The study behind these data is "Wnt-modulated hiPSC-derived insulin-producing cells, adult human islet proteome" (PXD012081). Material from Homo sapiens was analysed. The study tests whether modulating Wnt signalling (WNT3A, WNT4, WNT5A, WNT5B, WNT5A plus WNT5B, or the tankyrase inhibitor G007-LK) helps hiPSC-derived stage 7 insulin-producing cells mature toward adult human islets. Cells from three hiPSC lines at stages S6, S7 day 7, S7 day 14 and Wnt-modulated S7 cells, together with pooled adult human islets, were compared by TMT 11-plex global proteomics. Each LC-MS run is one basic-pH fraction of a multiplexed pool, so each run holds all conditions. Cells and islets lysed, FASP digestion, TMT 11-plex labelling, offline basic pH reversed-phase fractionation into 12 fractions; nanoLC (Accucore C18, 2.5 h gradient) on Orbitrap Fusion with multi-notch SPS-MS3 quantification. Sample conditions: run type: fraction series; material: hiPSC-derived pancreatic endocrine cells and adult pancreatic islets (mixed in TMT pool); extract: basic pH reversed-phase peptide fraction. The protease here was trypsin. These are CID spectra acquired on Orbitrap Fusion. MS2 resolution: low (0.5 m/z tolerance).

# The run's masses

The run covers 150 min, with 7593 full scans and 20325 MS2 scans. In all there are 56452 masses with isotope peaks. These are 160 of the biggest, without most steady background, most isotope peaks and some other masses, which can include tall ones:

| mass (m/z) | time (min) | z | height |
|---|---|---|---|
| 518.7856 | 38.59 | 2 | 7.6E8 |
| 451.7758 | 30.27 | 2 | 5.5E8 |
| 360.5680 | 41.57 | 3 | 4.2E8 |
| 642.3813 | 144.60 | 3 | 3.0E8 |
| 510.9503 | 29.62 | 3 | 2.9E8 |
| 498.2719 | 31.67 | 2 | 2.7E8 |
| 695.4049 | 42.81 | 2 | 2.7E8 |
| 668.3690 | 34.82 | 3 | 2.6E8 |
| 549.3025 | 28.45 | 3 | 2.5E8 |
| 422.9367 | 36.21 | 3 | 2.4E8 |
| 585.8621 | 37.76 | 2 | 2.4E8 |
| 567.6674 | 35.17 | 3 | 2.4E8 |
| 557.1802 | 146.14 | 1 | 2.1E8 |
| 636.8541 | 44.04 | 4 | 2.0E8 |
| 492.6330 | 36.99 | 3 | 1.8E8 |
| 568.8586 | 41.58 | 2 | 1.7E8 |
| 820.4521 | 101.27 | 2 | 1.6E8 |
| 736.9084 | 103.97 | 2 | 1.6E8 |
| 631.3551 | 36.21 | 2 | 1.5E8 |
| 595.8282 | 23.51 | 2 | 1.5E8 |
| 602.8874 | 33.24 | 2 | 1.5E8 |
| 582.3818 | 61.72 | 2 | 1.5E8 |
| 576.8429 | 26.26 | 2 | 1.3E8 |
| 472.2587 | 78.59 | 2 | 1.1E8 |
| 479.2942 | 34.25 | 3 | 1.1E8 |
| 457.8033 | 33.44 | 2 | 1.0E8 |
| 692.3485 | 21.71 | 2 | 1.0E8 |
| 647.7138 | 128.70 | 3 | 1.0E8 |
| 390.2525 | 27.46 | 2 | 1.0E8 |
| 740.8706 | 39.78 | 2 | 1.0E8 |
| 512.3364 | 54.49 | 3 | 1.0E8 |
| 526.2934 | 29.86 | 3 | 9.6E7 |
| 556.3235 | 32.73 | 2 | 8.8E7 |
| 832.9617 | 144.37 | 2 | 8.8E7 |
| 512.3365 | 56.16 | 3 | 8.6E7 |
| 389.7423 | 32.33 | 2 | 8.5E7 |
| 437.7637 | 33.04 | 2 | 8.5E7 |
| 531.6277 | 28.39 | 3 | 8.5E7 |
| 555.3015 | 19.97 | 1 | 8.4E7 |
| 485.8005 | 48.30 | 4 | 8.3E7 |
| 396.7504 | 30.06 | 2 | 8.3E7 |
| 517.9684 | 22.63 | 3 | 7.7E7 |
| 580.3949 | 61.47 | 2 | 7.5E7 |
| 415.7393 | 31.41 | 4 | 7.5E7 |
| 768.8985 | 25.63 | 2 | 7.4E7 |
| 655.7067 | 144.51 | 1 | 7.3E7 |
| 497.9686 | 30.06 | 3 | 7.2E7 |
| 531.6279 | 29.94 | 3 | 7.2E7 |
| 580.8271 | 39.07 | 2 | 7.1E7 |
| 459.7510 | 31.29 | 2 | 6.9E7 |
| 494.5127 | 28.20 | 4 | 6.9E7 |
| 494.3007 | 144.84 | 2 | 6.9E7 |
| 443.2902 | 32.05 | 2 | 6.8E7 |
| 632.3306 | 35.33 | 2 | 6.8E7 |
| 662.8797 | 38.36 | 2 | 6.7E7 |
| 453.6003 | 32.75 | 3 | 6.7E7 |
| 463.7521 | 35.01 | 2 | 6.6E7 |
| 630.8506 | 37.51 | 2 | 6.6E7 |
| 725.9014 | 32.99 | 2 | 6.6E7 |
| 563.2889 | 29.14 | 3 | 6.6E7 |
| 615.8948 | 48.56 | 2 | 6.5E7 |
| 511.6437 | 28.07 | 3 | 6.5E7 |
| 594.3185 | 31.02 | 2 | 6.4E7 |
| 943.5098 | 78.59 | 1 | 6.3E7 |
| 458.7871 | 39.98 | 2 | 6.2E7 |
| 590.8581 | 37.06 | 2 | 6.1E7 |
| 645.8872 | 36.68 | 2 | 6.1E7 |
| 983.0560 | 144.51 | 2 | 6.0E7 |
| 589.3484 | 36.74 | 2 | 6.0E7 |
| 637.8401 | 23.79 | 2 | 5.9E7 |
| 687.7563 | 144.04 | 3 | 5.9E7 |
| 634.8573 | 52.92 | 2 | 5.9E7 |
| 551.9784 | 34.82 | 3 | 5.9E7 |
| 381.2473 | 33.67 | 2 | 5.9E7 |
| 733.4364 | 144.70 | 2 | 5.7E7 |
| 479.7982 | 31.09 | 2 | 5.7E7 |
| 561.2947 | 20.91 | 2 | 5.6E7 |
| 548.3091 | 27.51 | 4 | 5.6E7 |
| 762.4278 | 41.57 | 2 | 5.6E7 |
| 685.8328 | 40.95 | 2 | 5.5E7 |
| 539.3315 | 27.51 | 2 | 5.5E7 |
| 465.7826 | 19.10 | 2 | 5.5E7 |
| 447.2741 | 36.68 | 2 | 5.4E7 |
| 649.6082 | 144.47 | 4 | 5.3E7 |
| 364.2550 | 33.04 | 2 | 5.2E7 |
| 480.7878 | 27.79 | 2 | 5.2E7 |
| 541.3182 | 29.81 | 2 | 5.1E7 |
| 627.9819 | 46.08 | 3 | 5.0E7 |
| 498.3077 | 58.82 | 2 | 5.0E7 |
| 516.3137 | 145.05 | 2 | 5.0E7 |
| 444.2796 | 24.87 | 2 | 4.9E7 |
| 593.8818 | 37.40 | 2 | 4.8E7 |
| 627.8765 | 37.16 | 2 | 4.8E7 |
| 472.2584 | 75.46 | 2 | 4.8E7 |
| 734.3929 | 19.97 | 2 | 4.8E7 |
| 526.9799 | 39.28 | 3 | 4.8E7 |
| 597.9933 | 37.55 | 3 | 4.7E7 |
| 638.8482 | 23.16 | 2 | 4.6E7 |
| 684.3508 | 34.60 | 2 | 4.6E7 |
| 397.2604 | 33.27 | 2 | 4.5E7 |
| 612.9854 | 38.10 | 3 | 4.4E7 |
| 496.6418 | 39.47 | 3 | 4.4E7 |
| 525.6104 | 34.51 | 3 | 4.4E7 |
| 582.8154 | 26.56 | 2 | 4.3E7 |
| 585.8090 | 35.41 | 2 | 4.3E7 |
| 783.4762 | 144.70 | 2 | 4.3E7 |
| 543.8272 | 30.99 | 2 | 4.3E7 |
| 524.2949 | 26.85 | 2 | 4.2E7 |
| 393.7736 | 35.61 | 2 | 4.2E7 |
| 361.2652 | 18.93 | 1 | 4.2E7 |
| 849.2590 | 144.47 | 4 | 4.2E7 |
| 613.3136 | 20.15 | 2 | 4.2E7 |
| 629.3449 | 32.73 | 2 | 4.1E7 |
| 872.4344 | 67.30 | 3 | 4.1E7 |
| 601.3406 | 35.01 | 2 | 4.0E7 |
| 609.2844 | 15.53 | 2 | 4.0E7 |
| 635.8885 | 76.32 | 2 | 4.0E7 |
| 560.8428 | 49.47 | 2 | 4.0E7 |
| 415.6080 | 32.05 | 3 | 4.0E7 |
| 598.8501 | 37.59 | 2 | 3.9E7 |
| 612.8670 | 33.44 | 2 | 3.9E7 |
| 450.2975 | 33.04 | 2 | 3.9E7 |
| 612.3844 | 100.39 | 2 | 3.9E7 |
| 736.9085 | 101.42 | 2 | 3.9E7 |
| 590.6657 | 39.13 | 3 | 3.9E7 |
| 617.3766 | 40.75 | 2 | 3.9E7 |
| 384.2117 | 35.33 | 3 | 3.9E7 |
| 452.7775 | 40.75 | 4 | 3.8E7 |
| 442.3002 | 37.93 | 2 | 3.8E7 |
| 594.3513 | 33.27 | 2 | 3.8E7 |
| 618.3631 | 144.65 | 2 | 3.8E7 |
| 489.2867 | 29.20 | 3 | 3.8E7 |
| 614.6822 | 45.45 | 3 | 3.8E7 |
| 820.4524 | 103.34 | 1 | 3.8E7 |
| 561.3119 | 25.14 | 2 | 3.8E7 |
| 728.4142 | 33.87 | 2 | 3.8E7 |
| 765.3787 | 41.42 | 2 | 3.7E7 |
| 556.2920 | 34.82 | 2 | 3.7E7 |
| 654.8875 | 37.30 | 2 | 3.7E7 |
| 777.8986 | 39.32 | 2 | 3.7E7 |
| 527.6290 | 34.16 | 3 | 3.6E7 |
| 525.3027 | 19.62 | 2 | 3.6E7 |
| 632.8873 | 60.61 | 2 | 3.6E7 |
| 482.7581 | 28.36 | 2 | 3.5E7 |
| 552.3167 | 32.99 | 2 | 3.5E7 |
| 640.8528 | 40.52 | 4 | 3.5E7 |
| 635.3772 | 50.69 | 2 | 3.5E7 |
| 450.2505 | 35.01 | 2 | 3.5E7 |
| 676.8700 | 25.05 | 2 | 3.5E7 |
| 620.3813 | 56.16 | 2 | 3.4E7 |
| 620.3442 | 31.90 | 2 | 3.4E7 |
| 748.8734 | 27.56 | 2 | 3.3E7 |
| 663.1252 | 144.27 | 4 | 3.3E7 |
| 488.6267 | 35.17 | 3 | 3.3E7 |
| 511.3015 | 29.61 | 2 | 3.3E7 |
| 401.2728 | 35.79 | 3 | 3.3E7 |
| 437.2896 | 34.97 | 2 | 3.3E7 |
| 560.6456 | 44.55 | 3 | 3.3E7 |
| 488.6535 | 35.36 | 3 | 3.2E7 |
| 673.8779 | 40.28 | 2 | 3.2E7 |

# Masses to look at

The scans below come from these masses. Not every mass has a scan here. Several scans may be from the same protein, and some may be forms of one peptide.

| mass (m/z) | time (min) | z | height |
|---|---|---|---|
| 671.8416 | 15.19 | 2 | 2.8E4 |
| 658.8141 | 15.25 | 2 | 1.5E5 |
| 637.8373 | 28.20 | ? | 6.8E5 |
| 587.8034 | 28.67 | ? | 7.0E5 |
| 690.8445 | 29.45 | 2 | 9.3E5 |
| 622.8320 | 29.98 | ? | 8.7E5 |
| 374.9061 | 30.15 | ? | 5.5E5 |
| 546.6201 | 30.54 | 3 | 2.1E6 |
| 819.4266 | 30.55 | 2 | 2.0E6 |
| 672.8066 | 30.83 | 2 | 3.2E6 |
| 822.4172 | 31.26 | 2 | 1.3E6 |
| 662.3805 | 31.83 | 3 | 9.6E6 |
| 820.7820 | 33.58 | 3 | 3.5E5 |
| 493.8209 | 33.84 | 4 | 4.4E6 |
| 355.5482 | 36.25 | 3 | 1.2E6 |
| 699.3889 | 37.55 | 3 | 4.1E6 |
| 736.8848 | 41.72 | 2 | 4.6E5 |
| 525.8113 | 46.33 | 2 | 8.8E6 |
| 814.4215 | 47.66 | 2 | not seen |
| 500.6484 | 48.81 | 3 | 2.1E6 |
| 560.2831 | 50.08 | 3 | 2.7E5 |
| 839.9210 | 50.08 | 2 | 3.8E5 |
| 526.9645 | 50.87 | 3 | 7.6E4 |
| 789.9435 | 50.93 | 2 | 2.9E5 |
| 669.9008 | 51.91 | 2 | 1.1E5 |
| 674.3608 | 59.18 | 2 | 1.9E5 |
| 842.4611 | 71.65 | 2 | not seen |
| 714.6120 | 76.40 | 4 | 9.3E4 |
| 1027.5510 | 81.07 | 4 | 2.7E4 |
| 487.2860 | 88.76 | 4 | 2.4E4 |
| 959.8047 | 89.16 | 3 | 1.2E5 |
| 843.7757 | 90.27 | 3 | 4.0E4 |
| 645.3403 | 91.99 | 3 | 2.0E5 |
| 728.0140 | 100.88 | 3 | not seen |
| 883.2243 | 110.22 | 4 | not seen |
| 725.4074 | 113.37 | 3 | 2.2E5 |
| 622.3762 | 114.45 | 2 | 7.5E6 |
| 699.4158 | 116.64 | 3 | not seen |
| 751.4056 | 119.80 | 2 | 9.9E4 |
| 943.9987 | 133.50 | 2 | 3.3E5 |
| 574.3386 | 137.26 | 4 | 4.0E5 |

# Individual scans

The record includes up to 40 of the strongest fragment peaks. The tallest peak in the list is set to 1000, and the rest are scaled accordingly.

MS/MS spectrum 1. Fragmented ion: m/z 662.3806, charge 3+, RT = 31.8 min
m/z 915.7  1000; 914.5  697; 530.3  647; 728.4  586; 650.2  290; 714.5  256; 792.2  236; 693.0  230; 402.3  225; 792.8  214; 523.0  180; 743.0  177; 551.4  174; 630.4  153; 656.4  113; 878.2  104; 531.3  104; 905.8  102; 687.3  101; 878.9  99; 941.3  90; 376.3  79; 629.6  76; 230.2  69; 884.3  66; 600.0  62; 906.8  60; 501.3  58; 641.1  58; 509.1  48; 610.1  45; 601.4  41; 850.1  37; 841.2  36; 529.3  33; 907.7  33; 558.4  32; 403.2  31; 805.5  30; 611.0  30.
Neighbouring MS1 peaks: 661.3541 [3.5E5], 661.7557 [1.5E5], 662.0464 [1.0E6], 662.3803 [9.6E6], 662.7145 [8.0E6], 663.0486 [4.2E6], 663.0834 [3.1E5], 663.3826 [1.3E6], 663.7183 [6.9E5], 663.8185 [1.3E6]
Proposed sequence: [TMT6plex]-GDVGEK[TMT6plex]GPEGAPGK[TMT6plex]
Confidence: confident, 99%
Could also be: nothing close
Annotation: 376.3 [y1], 530.3 [y3], 601.4 [y4], 884.3 [y7], 941.3 [y8], 650.2 [y9^2], 714.5 [y10^2], 743.0 [y11^2], 792.2 [y12^2], 850.1 [y13^2], 402.3 [b2], 501.3 [b3], 558.4 [b4], 687.3 [b5], 551.4 [b7^2], 600.0 [b8^2], 693.0 [b10^2], 728.4 [b11^2], 805.5 [b13^2], 656.4 [precursor-H2O^3], 403.2 [b2 isotope], 531.3 [y3 isotope]

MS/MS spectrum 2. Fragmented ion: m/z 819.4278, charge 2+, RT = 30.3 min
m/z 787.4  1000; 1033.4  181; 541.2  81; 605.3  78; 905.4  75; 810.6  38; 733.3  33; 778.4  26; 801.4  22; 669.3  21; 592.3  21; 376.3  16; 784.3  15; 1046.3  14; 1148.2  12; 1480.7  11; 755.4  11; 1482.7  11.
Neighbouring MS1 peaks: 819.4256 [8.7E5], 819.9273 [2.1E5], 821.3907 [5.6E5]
Proposed sequence: [TMT6plex]-LM[Oxidation]DGAPSESEK[TMT6plex]
Confidence: confident, 99%
Could also be: nothing close
Annotation: 376.3 [y1], 592.3 [y3], 905.4 [y6], 1033.4 [y8], 605.3 [b3], 733.3 [b5], 1046.3 [b8], 810.6 [precursor-H2O^2]

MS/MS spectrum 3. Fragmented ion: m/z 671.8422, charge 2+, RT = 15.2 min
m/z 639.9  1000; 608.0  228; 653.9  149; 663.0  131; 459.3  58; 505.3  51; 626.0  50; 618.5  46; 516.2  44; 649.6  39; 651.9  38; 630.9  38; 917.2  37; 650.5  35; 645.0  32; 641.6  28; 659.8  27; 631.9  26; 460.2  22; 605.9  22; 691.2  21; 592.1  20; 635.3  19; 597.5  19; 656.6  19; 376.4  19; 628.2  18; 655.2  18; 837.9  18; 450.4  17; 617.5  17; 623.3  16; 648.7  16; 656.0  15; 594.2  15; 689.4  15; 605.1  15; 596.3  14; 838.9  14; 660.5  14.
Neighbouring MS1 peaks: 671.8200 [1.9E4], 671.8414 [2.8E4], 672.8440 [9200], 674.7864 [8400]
Proposed sequence: [TMT6plex]-M[Oxidation]QSDMEK[TMT6plex]
Confidence: likely, 75%
Could also be: [TMT6plex]-MQSDM[Oxidation]EK[TMT6plex] - unlikely, 10%
Annotation for the leading candidate: 618.5 [y3-H2O], 663.0 [precursor-H2O^2]

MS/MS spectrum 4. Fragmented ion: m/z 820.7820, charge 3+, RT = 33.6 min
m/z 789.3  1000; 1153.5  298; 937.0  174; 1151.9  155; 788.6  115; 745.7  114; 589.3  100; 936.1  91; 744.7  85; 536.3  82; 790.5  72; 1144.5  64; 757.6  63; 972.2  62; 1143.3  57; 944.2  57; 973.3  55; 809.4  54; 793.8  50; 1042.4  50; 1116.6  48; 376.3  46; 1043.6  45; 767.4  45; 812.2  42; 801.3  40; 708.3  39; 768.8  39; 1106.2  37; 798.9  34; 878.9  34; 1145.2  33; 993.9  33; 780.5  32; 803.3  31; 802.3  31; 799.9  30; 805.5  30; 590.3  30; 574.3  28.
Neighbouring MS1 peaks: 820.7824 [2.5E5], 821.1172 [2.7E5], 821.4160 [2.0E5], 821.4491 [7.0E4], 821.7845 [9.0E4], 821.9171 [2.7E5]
Proposed sequence: [TMT6plex]-SQENLGNPSK[TMT6plex]NEDNVK[TMT6plex]
Confidence: confident, 99%
Could also be: nothing close
Annotation: 376.3 [y1], 589.3 [y3], 744.7 [y9^2], 944.2 [y13^2], 574.3 [b3], 801.3 [b5], 757.6 [b10^2], 878.9 [b12^2], 937.0 [b13^2], 590.3 [y3 isotope]

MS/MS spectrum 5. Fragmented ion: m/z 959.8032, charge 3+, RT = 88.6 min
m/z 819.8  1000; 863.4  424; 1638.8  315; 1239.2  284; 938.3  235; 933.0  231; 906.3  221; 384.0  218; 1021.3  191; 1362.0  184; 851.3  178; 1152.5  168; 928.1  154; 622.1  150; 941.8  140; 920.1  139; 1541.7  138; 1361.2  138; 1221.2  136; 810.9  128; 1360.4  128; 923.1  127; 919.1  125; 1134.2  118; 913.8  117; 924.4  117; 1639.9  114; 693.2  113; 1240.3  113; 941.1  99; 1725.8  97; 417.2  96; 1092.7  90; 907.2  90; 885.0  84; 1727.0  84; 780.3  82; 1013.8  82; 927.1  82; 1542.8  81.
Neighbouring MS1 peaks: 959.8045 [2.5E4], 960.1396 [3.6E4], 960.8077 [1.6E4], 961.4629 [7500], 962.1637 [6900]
Proposed sequence: [TMT6plex]-DYNASASTISPPSSMEEDK[TMT6plex]FSR
Confidence: probable, 90%
Could also be: nothing close
Annotation: 384.0 [y4^2], 1541.7 [y11], 1638.8 [y12], 819.8 [y12^2], 1725.8 [y13], 863.4 [y13^2], 920.1 [y14^2], 1013.8 [y16^2], 622.1 [b3], 693.2 [b4], 780.3 [b5], 851.3 [b6], 938.3 [b7], 1152.5 [b9], 810.9 [y12-H2O^2], 1021.3 [b8-H2O], 1542.8 [y11 isotope], 1639.9 [y12 isotope]

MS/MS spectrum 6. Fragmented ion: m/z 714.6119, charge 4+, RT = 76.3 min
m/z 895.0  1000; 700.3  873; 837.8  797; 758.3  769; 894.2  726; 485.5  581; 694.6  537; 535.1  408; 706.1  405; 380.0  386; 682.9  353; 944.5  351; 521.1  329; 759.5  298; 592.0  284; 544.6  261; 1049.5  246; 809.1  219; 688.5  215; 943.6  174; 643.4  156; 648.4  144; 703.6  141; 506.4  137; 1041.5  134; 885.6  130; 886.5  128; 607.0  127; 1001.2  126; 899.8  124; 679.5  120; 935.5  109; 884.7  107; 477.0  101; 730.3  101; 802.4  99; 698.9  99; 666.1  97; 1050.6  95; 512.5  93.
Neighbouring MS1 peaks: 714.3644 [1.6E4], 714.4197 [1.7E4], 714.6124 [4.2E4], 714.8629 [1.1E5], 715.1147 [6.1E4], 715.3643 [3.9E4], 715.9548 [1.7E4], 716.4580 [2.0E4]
Proposed sequence: [TMT6plex]-LYHDPNVNGGTELEPVEGNPYRR
Confidence: confident, 99%
Could also be: nothing close
Annotation: 544.6 [y9^2], 521.1 [y13^3], 809.1 [y14^2], 837.8 [y15^2], 1001.2 [y18^2], 1049.5 [y19^2], 700.3 [y19^3], 506.4 [b2], 643.4 [b3], 758.3 [b4], 380.0 [b4^2], 485.5 [b6^2], 535.1 [b7^2], 592.0 [b8^2]

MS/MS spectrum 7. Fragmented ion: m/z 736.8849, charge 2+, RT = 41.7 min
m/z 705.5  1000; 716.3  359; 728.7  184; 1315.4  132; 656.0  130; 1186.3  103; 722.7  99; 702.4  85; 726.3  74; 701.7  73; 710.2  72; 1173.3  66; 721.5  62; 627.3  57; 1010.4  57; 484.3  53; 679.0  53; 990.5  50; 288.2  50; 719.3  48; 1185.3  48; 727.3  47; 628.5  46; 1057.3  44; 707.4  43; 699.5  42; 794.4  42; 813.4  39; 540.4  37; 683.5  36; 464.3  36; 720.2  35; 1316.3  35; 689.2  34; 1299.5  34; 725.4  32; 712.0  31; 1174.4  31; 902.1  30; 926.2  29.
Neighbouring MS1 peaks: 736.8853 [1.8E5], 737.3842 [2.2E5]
Proposed sequence: [TMT6plex]-AYYVSNEELR
Confidence: possible, 60%
Could also be: nothing close
Annotation: 288.2 [y2], 464.3 [b2], 627.3 [b3], 726.3 [b4], 813.4 [b5], 728.7 [precursor-NH3^2]

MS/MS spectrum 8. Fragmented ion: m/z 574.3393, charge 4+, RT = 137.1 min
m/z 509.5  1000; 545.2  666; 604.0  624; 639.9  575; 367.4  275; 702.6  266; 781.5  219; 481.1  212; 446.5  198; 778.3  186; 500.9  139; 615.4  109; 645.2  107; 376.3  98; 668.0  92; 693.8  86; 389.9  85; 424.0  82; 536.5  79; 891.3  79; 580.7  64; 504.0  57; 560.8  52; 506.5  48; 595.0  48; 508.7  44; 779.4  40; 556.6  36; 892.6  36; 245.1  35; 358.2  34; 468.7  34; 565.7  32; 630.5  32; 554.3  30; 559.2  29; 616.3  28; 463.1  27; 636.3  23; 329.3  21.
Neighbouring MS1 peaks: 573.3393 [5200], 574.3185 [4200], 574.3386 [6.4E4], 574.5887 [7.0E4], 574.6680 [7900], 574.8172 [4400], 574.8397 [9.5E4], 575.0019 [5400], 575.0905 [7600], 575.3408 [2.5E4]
Proposed sequence: [TMT6plex]-NSIAYLDEAAGNLK[TMT6plex]K[TMT6plex]
Confidence: confident, 99%
Could also be: nothing close
Annotation: 376.3 [y1], 367.4 [y2^2], 424.0 [y3^2], 481.1 [y4^2], 509.5 [y5^2], 545.2 [y6^2], 702.6 [y9^2], 615.4 [b4], 778.3 [b5], 389.9 [b5^2], 891.3 [b6], 504.0 [b7^2], 604.0 [b9^2], 668.0 [b11^2], 781.5 [b13^2], 358.2 [y1-H2O], 559.2 [b8-H2O^2], 645.2 [y8^2 or y14-H2O^3], 693.8 [y9-NH3^2 or y9-H2O^2], 616.3 [b4 isotope], 779.4 [b5 isotope]

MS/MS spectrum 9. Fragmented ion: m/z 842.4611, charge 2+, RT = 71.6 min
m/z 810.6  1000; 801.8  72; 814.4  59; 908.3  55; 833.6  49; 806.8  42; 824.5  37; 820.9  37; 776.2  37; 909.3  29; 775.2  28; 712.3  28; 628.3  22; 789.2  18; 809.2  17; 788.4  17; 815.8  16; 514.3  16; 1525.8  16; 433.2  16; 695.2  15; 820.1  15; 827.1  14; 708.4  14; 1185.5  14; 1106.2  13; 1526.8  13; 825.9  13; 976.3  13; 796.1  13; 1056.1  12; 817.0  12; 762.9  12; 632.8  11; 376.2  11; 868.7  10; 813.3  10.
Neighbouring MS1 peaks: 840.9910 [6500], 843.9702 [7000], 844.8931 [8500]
Proposed sequence: [TMT6plex]-NGIM[Oxidation]DTVQFGK[TMT6plex]
Confidence: probable, 90%
Could also be: nothing close
Annotation: 908.3 [y6], 776.2 [b5], 833.6 [precursor-H2O^2], 909.3 [y6 isotope]

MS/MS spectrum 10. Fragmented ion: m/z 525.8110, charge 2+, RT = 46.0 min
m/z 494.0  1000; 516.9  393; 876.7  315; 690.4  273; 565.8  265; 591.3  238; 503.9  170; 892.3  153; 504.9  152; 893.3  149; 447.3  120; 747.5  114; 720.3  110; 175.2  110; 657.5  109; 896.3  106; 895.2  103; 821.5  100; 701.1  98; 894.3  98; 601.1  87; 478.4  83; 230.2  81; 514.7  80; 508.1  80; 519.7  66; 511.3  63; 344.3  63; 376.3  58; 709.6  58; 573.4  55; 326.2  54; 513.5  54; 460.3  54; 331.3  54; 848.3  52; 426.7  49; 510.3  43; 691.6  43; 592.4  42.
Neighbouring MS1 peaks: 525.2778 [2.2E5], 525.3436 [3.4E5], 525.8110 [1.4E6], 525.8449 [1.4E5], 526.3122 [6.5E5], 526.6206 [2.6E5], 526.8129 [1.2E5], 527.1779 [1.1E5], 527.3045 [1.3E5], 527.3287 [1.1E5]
Proposed sequence: [TMT6plex]-TFLVGER
Confidence: confident, 99%
Could also be: nothing close
Annotation: 175.2 [y1], 720.3 [y6], 331.3 [b1], 478.4 [b2], 591.3 [b3], 690.4 [b4], 747.5 [b5], 876.7 [b6], 344.3 [y3-NH3], 516.9 [precursor-H2O^2], 592.4 [b3 isotope], 691.6 [b4 isotope]

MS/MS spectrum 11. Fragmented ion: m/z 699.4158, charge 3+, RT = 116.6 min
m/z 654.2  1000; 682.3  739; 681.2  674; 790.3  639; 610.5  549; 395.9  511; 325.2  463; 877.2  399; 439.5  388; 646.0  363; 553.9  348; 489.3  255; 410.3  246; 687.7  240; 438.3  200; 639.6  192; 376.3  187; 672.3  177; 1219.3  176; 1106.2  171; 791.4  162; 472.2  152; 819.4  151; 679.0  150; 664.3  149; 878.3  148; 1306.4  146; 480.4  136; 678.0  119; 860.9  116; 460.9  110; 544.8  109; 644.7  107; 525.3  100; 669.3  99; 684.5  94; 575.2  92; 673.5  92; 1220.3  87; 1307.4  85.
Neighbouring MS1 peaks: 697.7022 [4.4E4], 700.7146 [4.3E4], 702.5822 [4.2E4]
Proposed sequence: unassigned

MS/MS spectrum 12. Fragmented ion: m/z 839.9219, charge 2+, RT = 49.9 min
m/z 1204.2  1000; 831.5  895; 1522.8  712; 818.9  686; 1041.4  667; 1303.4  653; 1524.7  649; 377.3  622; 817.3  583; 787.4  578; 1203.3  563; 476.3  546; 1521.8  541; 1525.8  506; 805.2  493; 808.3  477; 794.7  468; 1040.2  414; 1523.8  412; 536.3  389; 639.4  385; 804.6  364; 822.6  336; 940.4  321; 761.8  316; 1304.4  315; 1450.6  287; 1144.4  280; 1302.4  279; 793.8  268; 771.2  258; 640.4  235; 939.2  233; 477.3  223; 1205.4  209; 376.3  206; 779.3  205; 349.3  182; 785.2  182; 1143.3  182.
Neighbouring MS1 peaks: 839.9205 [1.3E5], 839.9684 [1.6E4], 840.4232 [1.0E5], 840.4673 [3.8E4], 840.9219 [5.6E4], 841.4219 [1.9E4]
Proposed sequence: [TMT6plex]-FVYTC[Carbamidomethyl]NEC[Carbamidomethyl]K[TMT6plex]
Confidence: confident, 99%
Could also be: nothing close
Annotation: 376.3 [y1], 536.3 [y2], 779.3 [y4], 939.2 [y5], 1040.2 [y6], 1203.3 [y7], 1302.4 [y8], 377.3 [b1], 476.3 [b2], 639.4 [b3], 1143.3 [b7], 1303.4 [b8], 349.3 [a1], 477.3 [b2 isotope], 1304.4 [b8 isotope]

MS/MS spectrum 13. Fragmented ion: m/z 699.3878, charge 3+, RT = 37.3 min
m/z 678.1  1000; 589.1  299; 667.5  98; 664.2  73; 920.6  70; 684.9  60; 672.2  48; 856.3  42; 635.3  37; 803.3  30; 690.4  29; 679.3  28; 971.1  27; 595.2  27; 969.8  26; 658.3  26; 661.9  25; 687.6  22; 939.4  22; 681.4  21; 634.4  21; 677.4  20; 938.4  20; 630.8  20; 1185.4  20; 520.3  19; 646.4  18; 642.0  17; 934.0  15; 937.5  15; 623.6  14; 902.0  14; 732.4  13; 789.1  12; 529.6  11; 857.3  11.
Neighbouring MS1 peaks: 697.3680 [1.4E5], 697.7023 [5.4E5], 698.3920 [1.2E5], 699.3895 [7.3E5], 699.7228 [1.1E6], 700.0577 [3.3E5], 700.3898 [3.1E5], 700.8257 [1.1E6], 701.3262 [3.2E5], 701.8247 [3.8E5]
Proposed sequence: [TMT6plex]-AVEEM[Oxidation]N[Deamidated]GK[TMT6plex]EISGK[TMT6plex]
Confidence: probable, 95%
Could also be: nothing close
Annotation: 589.1 [y7^2], 658.3 [b4], 920.6 [b6], 667.5 [b8^2]

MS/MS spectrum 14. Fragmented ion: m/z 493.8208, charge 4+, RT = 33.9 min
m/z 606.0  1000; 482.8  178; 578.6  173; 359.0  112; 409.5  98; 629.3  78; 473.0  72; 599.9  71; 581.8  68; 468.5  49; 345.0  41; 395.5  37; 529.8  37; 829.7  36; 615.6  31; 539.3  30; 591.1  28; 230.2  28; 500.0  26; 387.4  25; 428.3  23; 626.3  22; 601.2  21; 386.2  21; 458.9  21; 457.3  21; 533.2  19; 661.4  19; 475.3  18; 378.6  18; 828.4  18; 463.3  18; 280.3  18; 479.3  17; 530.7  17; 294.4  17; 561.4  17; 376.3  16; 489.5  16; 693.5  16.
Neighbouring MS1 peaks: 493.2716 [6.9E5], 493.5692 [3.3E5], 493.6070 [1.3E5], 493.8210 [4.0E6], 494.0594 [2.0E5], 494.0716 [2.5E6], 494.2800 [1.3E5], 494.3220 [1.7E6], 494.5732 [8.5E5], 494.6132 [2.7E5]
Proposed sequence: [TMT6plex]-K[TMT6plex]ETPPK[TMT6plex]EVK[TMT6plex]
Confidence: confident, 99%
Could also be: nothing close
Annotation: 529.8 [y5^2], 578.6 [y6^2], 359.0 [b2^2], 409.5 [b3^2]

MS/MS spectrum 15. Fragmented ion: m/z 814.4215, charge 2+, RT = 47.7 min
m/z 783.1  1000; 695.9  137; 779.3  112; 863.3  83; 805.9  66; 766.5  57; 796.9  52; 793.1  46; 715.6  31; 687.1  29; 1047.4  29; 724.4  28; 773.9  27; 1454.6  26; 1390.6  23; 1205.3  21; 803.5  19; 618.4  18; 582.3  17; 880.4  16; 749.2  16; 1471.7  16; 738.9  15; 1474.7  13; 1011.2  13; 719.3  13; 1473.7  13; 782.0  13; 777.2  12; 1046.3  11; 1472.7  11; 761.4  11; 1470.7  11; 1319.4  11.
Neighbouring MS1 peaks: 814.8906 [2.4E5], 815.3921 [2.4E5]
Proposed sequence: [TMT6plex]-STGNTQVEYMIR
Confidence: possible, 60%
Could also be: nothing close
Annotation: 582.3 [y4]

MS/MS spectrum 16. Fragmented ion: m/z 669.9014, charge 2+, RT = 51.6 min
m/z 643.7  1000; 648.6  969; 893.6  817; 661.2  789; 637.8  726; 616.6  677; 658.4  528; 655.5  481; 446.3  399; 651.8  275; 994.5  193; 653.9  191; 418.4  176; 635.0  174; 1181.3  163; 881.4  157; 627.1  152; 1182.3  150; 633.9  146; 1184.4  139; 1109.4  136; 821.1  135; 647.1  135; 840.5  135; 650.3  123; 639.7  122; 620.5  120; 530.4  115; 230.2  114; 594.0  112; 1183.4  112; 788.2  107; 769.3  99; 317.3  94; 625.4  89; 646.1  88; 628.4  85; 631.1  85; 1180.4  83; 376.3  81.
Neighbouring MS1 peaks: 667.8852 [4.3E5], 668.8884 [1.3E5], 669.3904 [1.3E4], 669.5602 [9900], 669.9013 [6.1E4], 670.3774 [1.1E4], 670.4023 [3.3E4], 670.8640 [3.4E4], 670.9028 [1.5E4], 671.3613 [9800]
Proposed sequence: [TMT6plex]-SEPQPIIIGR
Confidence: probable, 90%
Could also be: nothing close
Annotation: 893.6 [y8], 317.3 [b1], 446.3 [b2], 881.4 [b6], 994.5 [b7], 418.4 [a2], 661.2 [precursor-H2O^2]

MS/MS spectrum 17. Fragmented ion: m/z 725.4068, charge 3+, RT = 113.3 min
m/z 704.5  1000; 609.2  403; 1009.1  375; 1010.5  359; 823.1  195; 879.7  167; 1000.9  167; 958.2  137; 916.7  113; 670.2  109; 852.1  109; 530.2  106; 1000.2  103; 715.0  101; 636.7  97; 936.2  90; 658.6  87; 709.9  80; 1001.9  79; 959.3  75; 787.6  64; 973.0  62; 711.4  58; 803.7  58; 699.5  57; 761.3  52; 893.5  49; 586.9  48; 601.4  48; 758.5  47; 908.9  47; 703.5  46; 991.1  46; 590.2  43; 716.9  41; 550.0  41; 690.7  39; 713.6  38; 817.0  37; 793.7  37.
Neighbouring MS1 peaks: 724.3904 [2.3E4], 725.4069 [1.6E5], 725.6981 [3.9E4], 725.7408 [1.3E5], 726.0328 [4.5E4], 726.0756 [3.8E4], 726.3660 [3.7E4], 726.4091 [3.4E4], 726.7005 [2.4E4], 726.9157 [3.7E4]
Proposed sequence: [TMT6plex]-IEEQNDK[TMT6plex]ISELIER
Confidence: confident, 99%
Could also be: nothing close
Annotation: 530.2 [y4], 609.2 [y8^2], 787.6 [y11^2], 852.1 [y12^2], 916.7 [y13^2], 601.4 [b3], 658.6 [b7^2], 715.0 [b8^2], 758.5 [b9^2], 823.1 [b10^2], 879.7 [b11^2], 936.2 [b12^2], 1000.9 [b13^2], 711.4 [b4-H2O]

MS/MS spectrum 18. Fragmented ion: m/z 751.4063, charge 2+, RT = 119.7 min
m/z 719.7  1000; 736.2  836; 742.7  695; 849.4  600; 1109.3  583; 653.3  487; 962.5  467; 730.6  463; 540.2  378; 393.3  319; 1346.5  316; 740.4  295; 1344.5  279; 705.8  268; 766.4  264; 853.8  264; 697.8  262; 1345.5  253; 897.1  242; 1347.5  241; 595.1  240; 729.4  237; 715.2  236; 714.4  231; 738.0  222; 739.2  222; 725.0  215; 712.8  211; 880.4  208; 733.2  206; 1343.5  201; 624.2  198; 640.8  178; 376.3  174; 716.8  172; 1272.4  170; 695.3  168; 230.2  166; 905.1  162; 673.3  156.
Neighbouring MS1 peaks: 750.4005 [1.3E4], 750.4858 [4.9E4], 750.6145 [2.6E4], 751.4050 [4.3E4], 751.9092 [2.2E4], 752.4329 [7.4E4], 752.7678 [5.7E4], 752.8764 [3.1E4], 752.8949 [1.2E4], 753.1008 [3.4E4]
Proposed sequence: [TMT6plex]-YFILNSSC[Carbamidomethyl]LR
Confidence: confident, 99%
Could also be: nothing close
Annotation: 736.2 [y6], 849.4 [y7], 962.5 [y8], 393.3 [b1], 540.2 [b2], 653.3 [b3], 766.4 [b4], 880.4 [b5], 742.7 [precursor-H2O^2]

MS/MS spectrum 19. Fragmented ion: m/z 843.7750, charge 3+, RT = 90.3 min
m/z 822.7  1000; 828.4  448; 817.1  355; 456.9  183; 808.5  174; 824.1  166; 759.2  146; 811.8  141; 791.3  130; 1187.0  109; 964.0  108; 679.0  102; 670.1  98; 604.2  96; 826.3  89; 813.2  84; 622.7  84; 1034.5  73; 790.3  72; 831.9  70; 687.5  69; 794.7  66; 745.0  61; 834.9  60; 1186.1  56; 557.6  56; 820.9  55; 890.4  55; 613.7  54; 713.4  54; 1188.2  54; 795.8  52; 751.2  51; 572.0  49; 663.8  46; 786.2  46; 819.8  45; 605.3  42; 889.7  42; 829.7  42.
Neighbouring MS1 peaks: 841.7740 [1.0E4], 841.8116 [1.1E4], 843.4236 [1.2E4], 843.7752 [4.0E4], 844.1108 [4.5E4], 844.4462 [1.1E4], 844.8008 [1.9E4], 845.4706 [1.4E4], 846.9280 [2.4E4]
Proposed sequence: [TMT6plex]-K[TMT6plex]IPDTETLC[Carbamidomethyl]YVM[Oxidation]PSSSAR
Confidence: likely, 70%
Could also be: nothing close
Annotation: 604.2 [y6], 751.2 [y7], 456.9 [b4^2], 572.0 [b6^2], 622.7 [b7^2], 679.0 [b8^2], 670.1 [b8-H2O^2], 759.2 [b9^2 or y13^2], 605.3 [y6 isotope]

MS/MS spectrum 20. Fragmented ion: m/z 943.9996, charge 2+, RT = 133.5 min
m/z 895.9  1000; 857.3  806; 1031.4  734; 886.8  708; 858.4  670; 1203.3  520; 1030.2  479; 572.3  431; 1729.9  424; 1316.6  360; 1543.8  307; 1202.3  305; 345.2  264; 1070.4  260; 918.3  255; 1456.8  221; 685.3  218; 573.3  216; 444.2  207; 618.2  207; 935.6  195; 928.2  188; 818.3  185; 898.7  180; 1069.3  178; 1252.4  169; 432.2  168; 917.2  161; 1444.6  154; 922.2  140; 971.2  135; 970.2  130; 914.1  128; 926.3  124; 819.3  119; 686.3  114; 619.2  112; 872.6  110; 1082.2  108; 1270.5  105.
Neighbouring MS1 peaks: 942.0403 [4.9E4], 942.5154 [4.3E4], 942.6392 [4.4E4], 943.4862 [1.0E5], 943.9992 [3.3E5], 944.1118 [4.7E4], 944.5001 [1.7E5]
Proposed sequence: [TMT6plex]-DVQIGDIVTVGEC[Carbamidomethyl]RP
Confidence: confident, 99%
Could also be: nothing close
Annotation: 432.2 [y3], 618.2 [y5], 818.3 [y7], 917.2 [y8], 1030.2 [y9], 1202.3 [y11], 345.2 [b1], 444.2 [b2], 572.3 [b3], 685.3 [b4], 857.3 [b6], 970.2 [b7], 1069.3 [b8], 886.8 [b14^2], 1252.4 [b10-NH3], 619.2 [y5 isotope], 686.3 [b4 isotope], 819.3 [y7 isotope]

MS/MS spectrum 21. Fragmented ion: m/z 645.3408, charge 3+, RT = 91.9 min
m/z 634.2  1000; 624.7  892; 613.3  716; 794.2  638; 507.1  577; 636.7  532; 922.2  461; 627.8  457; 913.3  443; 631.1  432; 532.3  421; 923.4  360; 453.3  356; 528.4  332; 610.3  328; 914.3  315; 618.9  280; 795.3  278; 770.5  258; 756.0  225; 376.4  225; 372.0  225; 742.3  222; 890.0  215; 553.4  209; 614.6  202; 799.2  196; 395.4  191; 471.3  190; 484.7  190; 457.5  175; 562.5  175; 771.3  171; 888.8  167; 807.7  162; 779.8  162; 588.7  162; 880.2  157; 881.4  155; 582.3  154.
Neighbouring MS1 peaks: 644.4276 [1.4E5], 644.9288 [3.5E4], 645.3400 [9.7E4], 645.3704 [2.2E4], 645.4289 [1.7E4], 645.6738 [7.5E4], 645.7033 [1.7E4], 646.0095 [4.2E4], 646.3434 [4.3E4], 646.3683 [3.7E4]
Proposed sequence: [TMT6plex]-IQGLTGNVQFDHYGR
Confidence: confident, 99%
Could also be: nothing close
Annotation: 532.3 [y4], 794.2 [y6], 922.2 [y7], 471.3 [b2], 528.4 [b3], 742.3 [b5], 799.2 [b6], 913.3 [b7], 457.5 [b7^2], 507.1 [b8^2], 770.5 [b12^2], 880.2 [b14^2], 795.3 [y6 isotope], 914.3 [b7 isotope]

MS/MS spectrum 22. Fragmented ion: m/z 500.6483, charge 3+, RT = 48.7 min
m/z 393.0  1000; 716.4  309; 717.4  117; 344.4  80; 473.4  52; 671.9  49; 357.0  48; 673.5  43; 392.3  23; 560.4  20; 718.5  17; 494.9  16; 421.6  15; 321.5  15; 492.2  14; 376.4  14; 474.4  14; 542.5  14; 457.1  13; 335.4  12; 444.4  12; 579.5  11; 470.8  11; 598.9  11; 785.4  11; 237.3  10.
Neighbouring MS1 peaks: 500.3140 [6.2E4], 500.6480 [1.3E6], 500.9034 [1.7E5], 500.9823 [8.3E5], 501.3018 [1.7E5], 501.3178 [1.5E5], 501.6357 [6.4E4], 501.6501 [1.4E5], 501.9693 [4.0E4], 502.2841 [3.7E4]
Proposed sequence: [TMT6plex]-IRGIN[Deamidated]GVSPK[TMT6plex]
Confidence: probable, 95%
Could also be: nothing close
Annotation: 473.4 [y2], 560.4 [y3], 716.4 [y5], 393.0 [b5^2], 474.4 [y2 isotope], 717.4 [y5 isotope]

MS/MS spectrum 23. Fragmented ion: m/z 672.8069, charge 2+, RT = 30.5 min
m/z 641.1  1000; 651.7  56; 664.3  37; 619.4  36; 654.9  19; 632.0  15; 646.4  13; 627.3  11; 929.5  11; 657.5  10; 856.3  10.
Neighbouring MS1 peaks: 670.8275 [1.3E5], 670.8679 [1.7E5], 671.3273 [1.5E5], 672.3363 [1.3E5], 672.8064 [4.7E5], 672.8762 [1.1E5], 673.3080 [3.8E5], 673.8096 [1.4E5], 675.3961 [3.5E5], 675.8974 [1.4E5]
Proposed sequence: [TMT6plex]-C[Carbamidomethyl]VSWM[Oxidation]C[Carbamidomethyl]TR
Confidence: possible, 60%
Could also be: nothing close
Annotation: no assignments

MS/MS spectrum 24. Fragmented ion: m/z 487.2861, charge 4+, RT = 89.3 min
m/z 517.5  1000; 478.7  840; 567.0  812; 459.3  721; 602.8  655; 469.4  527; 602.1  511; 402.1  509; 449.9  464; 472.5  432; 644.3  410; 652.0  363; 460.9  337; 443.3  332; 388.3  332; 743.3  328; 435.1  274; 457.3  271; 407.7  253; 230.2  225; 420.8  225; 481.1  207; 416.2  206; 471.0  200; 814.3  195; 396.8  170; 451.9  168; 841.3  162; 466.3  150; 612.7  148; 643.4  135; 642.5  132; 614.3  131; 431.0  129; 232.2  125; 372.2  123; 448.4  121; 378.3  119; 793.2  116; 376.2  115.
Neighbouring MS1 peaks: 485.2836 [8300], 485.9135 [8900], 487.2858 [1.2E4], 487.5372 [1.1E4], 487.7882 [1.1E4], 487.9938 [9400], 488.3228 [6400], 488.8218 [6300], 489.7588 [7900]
Proposed sequence: [TMT6plex]-VDEAVAVLQAHHAK[TMT6plex]
Confidence: confident, 99%
Could also be: nothing close
Annotation: 376.2 [y1], 396.8 [y5^2], 460.9 [y6^2], 517.5 [y7^2], 567.0 [y8^2], 378.3 [y8^3], 602.8 [y9^2], 402.1 [y9^3], 652.0 [y10^2], 435.1 [y10^3], 644.3 [b4], 743.3 [b5], 814.3 [b6], 457.3 [b7^2], 448.4 [b7-H2O^2], 416.2 [a2]

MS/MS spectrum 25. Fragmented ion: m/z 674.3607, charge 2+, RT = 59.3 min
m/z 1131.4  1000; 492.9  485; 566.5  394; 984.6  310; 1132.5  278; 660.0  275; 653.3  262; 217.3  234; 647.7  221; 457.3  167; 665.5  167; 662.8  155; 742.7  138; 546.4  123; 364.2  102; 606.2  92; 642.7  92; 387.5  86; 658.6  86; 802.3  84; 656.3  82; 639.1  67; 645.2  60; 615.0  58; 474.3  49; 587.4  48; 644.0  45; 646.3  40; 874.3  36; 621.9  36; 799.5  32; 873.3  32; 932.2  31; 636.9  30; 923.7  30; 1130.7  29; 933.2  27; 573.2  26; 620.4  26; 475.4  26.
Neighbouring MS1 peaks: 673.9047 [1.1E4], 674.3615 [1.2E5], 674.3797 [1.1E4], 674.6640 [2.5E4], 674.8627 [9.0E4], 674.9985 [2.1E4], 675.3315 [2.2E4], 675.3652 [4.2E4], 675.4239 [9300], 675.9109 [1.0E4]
Proposed sequence: [TMT6plex]-GSTAPVGGGAFPT
Confidence: confident, 99%
Could also be: nothing close
Annotation: 217.3 [y2], 364.2 [y3], 606.2 [y7], 802.3 [y9], 546.4 [b4], 742.7 [b6], 799.5 [b7], 984.6 [b10], 1131.4 [b11], 474.3 [y5-H2O], 457.3 [b3-H2O], 665.5 [precursor-H2O^2], 1132.5 [b11 isotope]

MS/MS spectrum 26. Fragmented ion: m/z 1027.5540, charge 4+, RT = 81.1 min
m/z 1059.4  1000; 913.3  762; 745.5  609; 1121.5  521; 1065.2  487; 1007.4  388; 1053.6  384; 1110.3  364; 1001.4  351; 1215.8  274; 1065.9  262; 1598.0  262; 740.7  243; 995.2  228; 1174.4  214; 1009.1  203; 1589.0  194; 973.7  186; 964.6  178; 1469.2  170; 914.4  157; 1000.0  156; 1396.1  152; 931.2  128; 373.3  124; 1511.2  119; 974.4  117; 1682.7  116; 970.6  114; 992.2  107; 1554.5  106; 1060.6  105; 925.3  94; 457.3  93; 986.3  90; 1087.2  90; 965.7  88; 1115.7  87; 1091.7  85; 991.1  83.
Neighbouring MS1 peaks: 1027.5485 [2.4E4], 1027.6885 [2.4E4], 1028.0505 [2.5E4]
Proposed sequence: [TMT6plex]-STELK[TMT6plex]TEIK[TMT6plex]EEEDQPSTSATQSSPAPGQSK[TMT6plex]
Confidence: probable, 90%
Could also be: nothing close
Annotation: 745.5 [y5], 373.3 [y5^2], 913.3 [y7], 457.3 [y7^2], 1215.8 [y10], 1396.1 [b19^2], 931.2 [b19^3], 1511.2 [b21^2], 1554.5 [b22^2], 1598.0 [b23^2], 1065.9 [b23^3], 1589.0 [b23-H2O^2], 914.4 [y7 isotope]

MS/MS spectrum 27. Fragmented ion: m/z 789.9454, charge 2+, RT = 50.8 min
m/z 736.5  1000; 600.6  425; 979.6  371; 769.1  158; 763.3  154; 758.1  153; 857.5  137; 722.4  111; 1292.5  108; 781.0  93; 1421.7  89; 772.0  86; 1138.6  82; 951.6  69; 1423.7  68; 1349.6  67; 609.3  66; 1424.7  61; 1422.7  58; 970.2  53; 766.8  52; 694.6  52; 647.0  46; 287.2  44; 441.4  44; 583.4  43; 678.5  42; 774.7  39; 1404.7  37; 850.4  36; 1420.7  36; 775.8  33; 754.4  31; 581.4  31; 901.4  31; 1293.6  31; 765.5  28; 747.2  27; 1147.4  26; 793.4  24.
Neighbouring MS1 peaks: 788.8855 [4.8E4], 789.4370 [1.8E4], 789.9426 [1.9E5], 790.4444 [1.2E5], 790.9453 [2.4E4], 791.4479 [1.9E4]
Proposed sequence: [TMT6plex]-GPGPALAGEPAGSLR
Confidence: confident, 99%
Could also be: nothing close
Annotation: 600.6 [y6], 857.5 [y9], 1138.6 [y12], 1292.5 [y14], 647.0 [y14^2], 287.2 [b1], 441.4 [b3], 609.3 [b5], 722.4 [b6], 793.4 [b7], 850.4 [b8], 979.6 [b9], 1404.7 [b14], 583.4 [y6-NH3], 581.4 [a5], 694.6 [a6], 765.5 [a7], 951.6 [a9], 781.0 [precursor-H2O^2], 1293.6 [y14 isotope]

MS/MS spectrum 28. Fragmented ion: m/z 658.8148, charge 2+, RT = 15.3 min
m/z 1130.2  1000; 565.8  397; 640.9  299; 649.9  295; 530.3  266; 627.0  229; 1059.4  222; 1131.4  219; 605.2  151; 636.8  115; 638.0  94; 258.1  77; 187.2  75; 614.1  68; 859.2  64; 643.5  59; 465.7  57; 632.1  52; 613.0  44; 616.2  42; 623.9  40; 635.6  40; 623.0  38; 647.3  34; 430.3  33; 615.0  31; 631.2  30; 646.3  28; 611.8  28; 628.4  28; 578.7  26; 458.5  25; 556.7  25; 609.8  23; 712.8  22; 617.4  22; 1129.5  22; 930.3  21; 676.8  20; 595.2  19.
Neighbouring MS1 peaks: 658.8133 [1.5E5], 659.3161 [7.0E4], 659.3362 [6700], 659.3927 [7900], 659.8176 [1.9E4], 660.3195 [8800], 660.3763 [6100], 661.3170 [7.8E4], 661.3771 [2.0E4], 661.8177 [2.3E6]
Proposed sequence: [TMT6plex]-EAGEGGEAEAPA
Confidence: confident, 99%
Could also be: nothing close
Annotation: 187.2 [y2], 258.1 [y3], 430.3 [b2], 616.2 [b4], 859.2 [b7], 930.3 [b8], 1059.4 [b9], 1130.2 [b10], 649.9 [precursor-H2O^2], 1131.4 [b10 isotope]

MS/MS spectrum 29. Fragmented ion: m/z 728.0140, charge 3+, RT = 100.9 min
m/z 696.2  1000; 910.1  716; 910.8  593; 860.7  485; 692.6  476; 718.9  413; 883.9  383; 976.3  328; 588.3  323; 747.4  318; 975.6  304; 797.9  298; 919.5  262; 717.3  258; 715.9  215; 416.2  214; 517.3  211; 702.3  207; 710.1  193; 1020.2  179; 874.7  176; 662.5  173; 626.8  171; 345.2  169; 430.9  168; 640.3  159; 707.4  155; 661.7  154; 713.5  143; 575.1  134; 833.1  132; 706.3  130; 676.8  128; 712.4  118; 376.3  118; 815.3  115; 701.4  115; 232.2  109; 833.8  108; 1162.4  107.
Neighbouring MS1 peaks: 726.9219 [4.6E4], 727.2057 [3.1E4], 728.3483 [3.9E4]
Proposed sequence: [TMT6plex]-GGGSC[Carbamidomethyl]VLC[Carbamidomethyl]C[Carbamidomethyl]GDLEATALGR
Confidence: confident, 99%
Could also be: nothing close
Annotation: 232.2 [y2], 345.2 [y3], 416.2 [y4], 517.3 [y5], 588.3 [y6], 717.3 [y7], 661.7 [y12^2], 747.4 [b6], 860.7 [b7], 430.9 [b7^2], 676.8 [b11^2], 797.9 [b13^2], 833.8 [b14^2], 883.9 [b15^2], 919.5 [b16^2], 976.3 [b17^2], 1162.4 [y11 or b9-H2O]

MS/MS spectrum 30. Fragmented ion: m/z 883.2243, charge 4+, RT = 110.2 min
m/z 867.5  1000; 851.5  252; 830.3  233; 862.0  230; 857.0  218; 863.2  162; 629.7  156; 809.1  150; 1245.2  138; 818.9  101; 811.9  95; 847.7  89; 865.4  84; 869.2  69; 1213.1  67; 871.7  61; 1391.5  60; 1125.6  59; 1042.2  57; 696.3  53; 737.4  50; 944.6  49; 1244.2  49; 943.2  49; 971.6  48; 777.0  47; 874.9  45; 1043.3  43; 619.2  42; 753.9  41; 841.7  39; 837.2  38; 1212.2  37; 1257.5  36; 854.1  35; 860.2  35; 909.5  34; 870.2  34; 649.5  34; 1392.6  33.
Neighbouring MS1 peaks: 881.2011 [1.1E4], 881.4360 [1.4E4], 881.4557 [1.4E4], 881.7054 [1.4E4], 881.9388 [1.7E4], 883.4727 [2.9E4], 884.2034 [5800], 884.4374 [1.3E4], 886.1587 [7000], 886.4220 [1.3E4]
Proposed sequence: [TMT6plex]-AC[Carbamidomethyl]SAPGGLVPSEK[TMT6plex]PPMM[Oxidation]PQAQPAIPRPNR at M+1
Confidence: unlikely, 35%
Could also be: [TMT6plex]-AC[Carbamidomethyl]SAPGGLVPSEK[TMT6plex]PPM[Oxidation]MPQAQPAIPRPNR at M+1 - unlikely, 35%
Annotation for the leading candidate: 811.9 [y14^2], 860.2 [y15^2], 1244.2 [y20^2], 619.2 [b4], 830.3 [b7], 943.2 [b8], 1042.2 [b9], 857.0 [b13^2], 1043.3 [b9 isotope]

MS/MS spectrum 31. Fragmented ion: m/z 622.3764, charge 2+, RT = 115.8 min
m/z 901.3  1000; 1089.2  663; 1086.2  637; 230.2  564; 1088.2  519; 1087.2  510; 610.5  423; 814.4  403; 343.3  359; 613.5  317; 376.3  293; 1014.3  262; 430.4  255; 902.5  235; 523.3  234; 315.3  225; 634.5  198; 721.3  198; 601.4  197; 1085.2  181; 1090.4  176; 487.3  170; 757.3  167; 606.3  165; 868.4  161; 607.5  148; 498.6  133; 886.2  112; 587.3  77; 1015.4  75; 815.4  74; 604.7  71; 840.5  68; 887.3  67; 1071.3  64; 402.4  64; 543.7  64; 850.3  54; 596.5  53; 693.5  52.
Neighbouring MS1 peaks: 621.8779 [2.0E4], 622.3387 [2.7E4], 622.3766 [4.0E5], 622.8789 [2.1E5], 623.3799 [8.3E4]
Proposed sequence: [TMT6plex]-LSGFSFK[TMT6plex]
Confidence: confident, 99%
Could also be: nothing close
Annotation: 376.3 [y1], 523.3 [y2], 610.5 [y3], 757.3 [y4], 814.4 [y5], 901.3 [y6], 343.3 [b1], 430.4 [b2], 487.3 [b3], 634.5 [b4], 721.3 [b5], 868.4 [b6], 850.3 [b6-H2O], 315.3 [a1], 402.4 [a2], 606.3 [a4], 693.5 [a5], 840.5 [a6], 613.5 [precursor-H2O^2], 815.4 [y5 isotope], 902.5 [y6 isotope]

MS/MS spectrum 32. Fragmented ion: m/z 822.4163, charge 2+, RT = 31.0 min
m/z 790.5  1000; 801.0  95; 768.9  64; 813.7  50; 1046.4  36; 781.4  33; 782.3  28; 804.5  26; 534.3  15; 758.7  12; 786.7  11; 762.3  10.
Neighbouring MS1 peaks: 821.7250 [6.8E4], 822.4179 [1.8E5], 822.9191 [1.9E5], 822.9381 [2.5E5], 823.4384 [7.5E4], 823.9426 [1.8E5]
Proposed sequence: [TMT6plex]-STGNTQVEYM[Oxidation]IR
Confidence: possible, 60%
Could also be: nothing close
Annotation: 1046.4 [b8], 790.5 [a6]

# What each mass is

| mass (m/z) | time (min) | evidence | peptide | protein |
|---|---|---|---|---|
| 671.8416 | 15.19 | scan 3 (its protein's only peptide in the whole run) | [TMT6plex]-M[Oxidation]QSDMEK[TMT6plex] (site uncertain) | TRIM27 (rests on one peptide) |
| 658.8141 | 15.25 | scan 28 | [TMT6plex]-EAGEGGEAEAPA | MARCKS |
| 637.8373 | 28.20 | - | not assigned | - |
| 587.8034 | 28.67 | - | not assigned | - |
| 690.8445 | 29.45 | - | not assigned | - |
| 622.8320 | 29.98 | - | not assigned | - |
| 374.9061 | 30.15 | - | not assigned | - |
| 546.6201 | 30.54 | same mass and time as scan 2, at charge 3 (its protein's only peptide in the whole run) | [TMT6plex]-LM[Oxidation]DGAPSESEK[TMT6plex] | SMYD3 (rests on one peptide) |
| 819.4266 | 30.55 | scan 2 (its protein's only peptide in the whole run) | [TMT6plex]-LM[Oxidation]DGAPSESEK[TMT6plex] | SMYD3 (rests on one peptide) |
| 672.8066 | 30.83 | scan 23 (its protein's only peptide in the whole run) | [TMT6plex]-C[Carbamidomethyl]VSWM[Oxidation]C[Carbamidomethyl]TR (uncertain) | WDFY1, if the peptide is right (rests on one peptide) |
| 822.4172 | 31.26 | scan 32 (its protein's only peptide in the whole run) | [TMT6plex]-STGNTQVEYM[Oxidation]IR (uncertain) | IFT56, if the peptide is right (rests on one peptide) |
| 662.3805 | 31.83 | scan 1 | [TMT6plex]-GDVGEK[TMT6plex]GPEGAPGK[TMT6plex] | COL2A1 |
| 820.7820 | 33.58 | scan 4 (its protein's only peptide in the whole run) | [TMT6plex]-SQENLGNPSK[TMT6plex]NEDNVK[TMT6plex] | FAM234A (rests on one peptide) |
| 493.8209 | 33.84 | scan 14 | [TMT6plex]-K[TMT6plex]ETPPK[TMT6plex]EVK[TMT6plex] | MAP1B |
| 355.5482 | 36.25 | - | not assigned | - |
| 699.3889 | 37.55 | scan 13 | [TMT6plex]-AVEEM[Oxidation]N[Deamidated]GK[TMT6plex]EISGK[TMT6plex] | PABPC4 |
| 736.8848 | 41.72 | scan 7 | [TMT6plex]-AYYVSNEELR (uncertain) | EEF1G, if the peptide is right |
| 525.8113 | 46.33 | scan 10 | [TMT6plex]-TFLVGER | EEF1G |
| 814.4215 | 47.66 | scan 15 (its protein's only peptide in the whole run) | [TMT6plex]-STGNTQVEYMIR (uncertain) | IFT56, if the peptide is right (rests on one peptide) |
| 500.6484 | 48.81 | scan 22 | [TMT6plex]-IRGIN[Deamidated]GVSPK[TMT6plex] | RPL7 |
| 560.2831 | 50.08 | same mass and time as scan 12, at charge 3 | [TMT6plex]-FVYTC[Carbamidomethyl]NEC[Carbamidomethyl]K[TMT6plex] | EP300 (or a close relative) |
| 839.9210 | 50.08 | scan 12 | [TMT6plex]-FVYTC[Carbamidomethyl]NEC[Carbamidomethyl]K[TMT6plex] | EP300 (or a close relative) |
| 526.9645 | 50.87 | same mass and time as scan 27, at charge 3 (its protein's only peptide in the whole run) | [TMT6plex]-GPGPALAGEPAGSLR | C2CD2L (rests on one peptide) |
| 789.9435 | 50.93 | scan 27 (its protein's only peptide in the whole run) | [TMT6plex]-GPGPALAGEPAGSLR | C2CD2L (rests on one peptide) |
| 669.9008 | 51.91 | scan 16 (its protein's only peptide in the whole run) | [TMT6plex]-SEPQPIIIGR | ROBO2 (rests on one peptide) |
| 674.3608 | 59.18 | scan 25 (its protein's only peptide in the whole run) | [TMT6plex]-GSTAPVGGGAFPT | PDIA6 (rests on one peptide) |
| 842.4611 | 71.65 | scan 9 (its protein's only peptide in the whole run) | [TMT6plex]-NGIM[Oxidation]DTVQFGK[TMT6plex] | APOOL (rests on one peptide) |
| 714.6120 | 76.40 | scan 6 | [TMT6plex]-LYHDPNVNGGTELEPVEGNPYRR | NUP107 |
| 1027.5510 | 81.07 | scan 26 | [TMT6plex]-STELK[TMT6plex]TEIK[TMT6plex]EEEDQPSTSATQSSPAPGQSK[TMT6plex] | EP300 |
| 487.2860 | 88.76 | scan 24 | [TMT6plex]-VDEAVAVLQAHHAK[TMT6plex] | PABPC4 |
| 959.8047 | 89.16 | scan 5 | [TMT6plex]-DYNASASTISPPSSMEEDK[TMT6plex]FSR | MAP1B |
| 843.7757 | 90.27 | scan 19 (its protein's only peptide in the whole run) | [TMT6plex]-K[TMT6plex]IPDTETLC[Carbamidomethyl]YVM[Oxidation]PSSSAR (uncertain) | TDG, if the peptide is right (rests on one peptide) |
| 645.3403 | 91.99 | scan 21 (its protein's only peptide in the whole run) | [TMT6plex]-IQGLTGNVQFDHYGR | GRIA4 (rests on one peptide) |
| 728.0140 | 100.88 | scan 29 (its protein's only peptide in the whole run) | [TMT6plex]-GGGSC[Carbamidomethyl]VLC[Carbamidomethyl]C[Carbamidomethyl]GDLEATALGR | ZNF598 (rests on one peptide) |
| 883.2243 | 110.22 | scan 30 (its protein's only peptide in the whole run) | [TMT6plex]-AC[Carbamidomethyl]SAPGGLVPSEK[TMT6plex]PPMM[Oxidation]PQAQPAIPRPNR at M+1 (only a guess) | C2CD2L, if the peptide is right (rests on one peptide) |
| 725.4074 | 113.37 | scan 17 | [TMT6plex]-IEEQNDK[TMT6plex]ISELIER | FKBP15 |
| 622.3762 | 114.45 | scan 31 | [TMT6plex]-LSGFSFK[TMT6plex] | MARCKS |
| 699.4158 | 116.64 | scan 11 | not assigned | - |
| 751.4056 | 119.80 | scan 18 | [TMT6plex]-YFILNSSC[Carbamidomethyl]LR | ARAP1 |
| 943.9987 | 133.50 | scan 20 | [TMT6plex]-DVQIGDIVTVGEC[Carbamidomethyl]RP | RPS11 |
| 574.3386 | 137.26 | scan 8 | [TMT6plex]-NSIAYLDEAAGNLK[TMT6plex]K[TMT6plex] | COL2A1 |

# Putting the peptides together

- Scans 1 and 8: 2 peptides of Collagen alpha-1(II) chain (COL2A1, P02458). These scans cover residues 768-781 and 1395-1409 of its 1487 residues.
- Scans 5 and 14: 2 peptides of Microtubule-associated protein 1B (MAP1B, P46821). These scans cover residues 702-710 and 1199-1220 of its 2468 residues.
- Scans 12 and 26: 2 peptides of Histone acetyltransferase p300 (EP300, Q09472). These scans cover residues 1016-1045 and 1666-1674 of its 2414 residues. 1 of the peptides could also come from a close relative.
- Scans 13 and 24: 2 peptides of Polyadenylate-binding protein 4 (PABPC4, Q13310). These scans cover residues 247-259 and 616-629 of its 644 residues.
- Scans 28 and 31: 2 peptides of Myristoylated alanine-rich C-kinase substrate (MARCKS, P29966). These scans cover residues 166-172 and 177-188 of its 332 residues.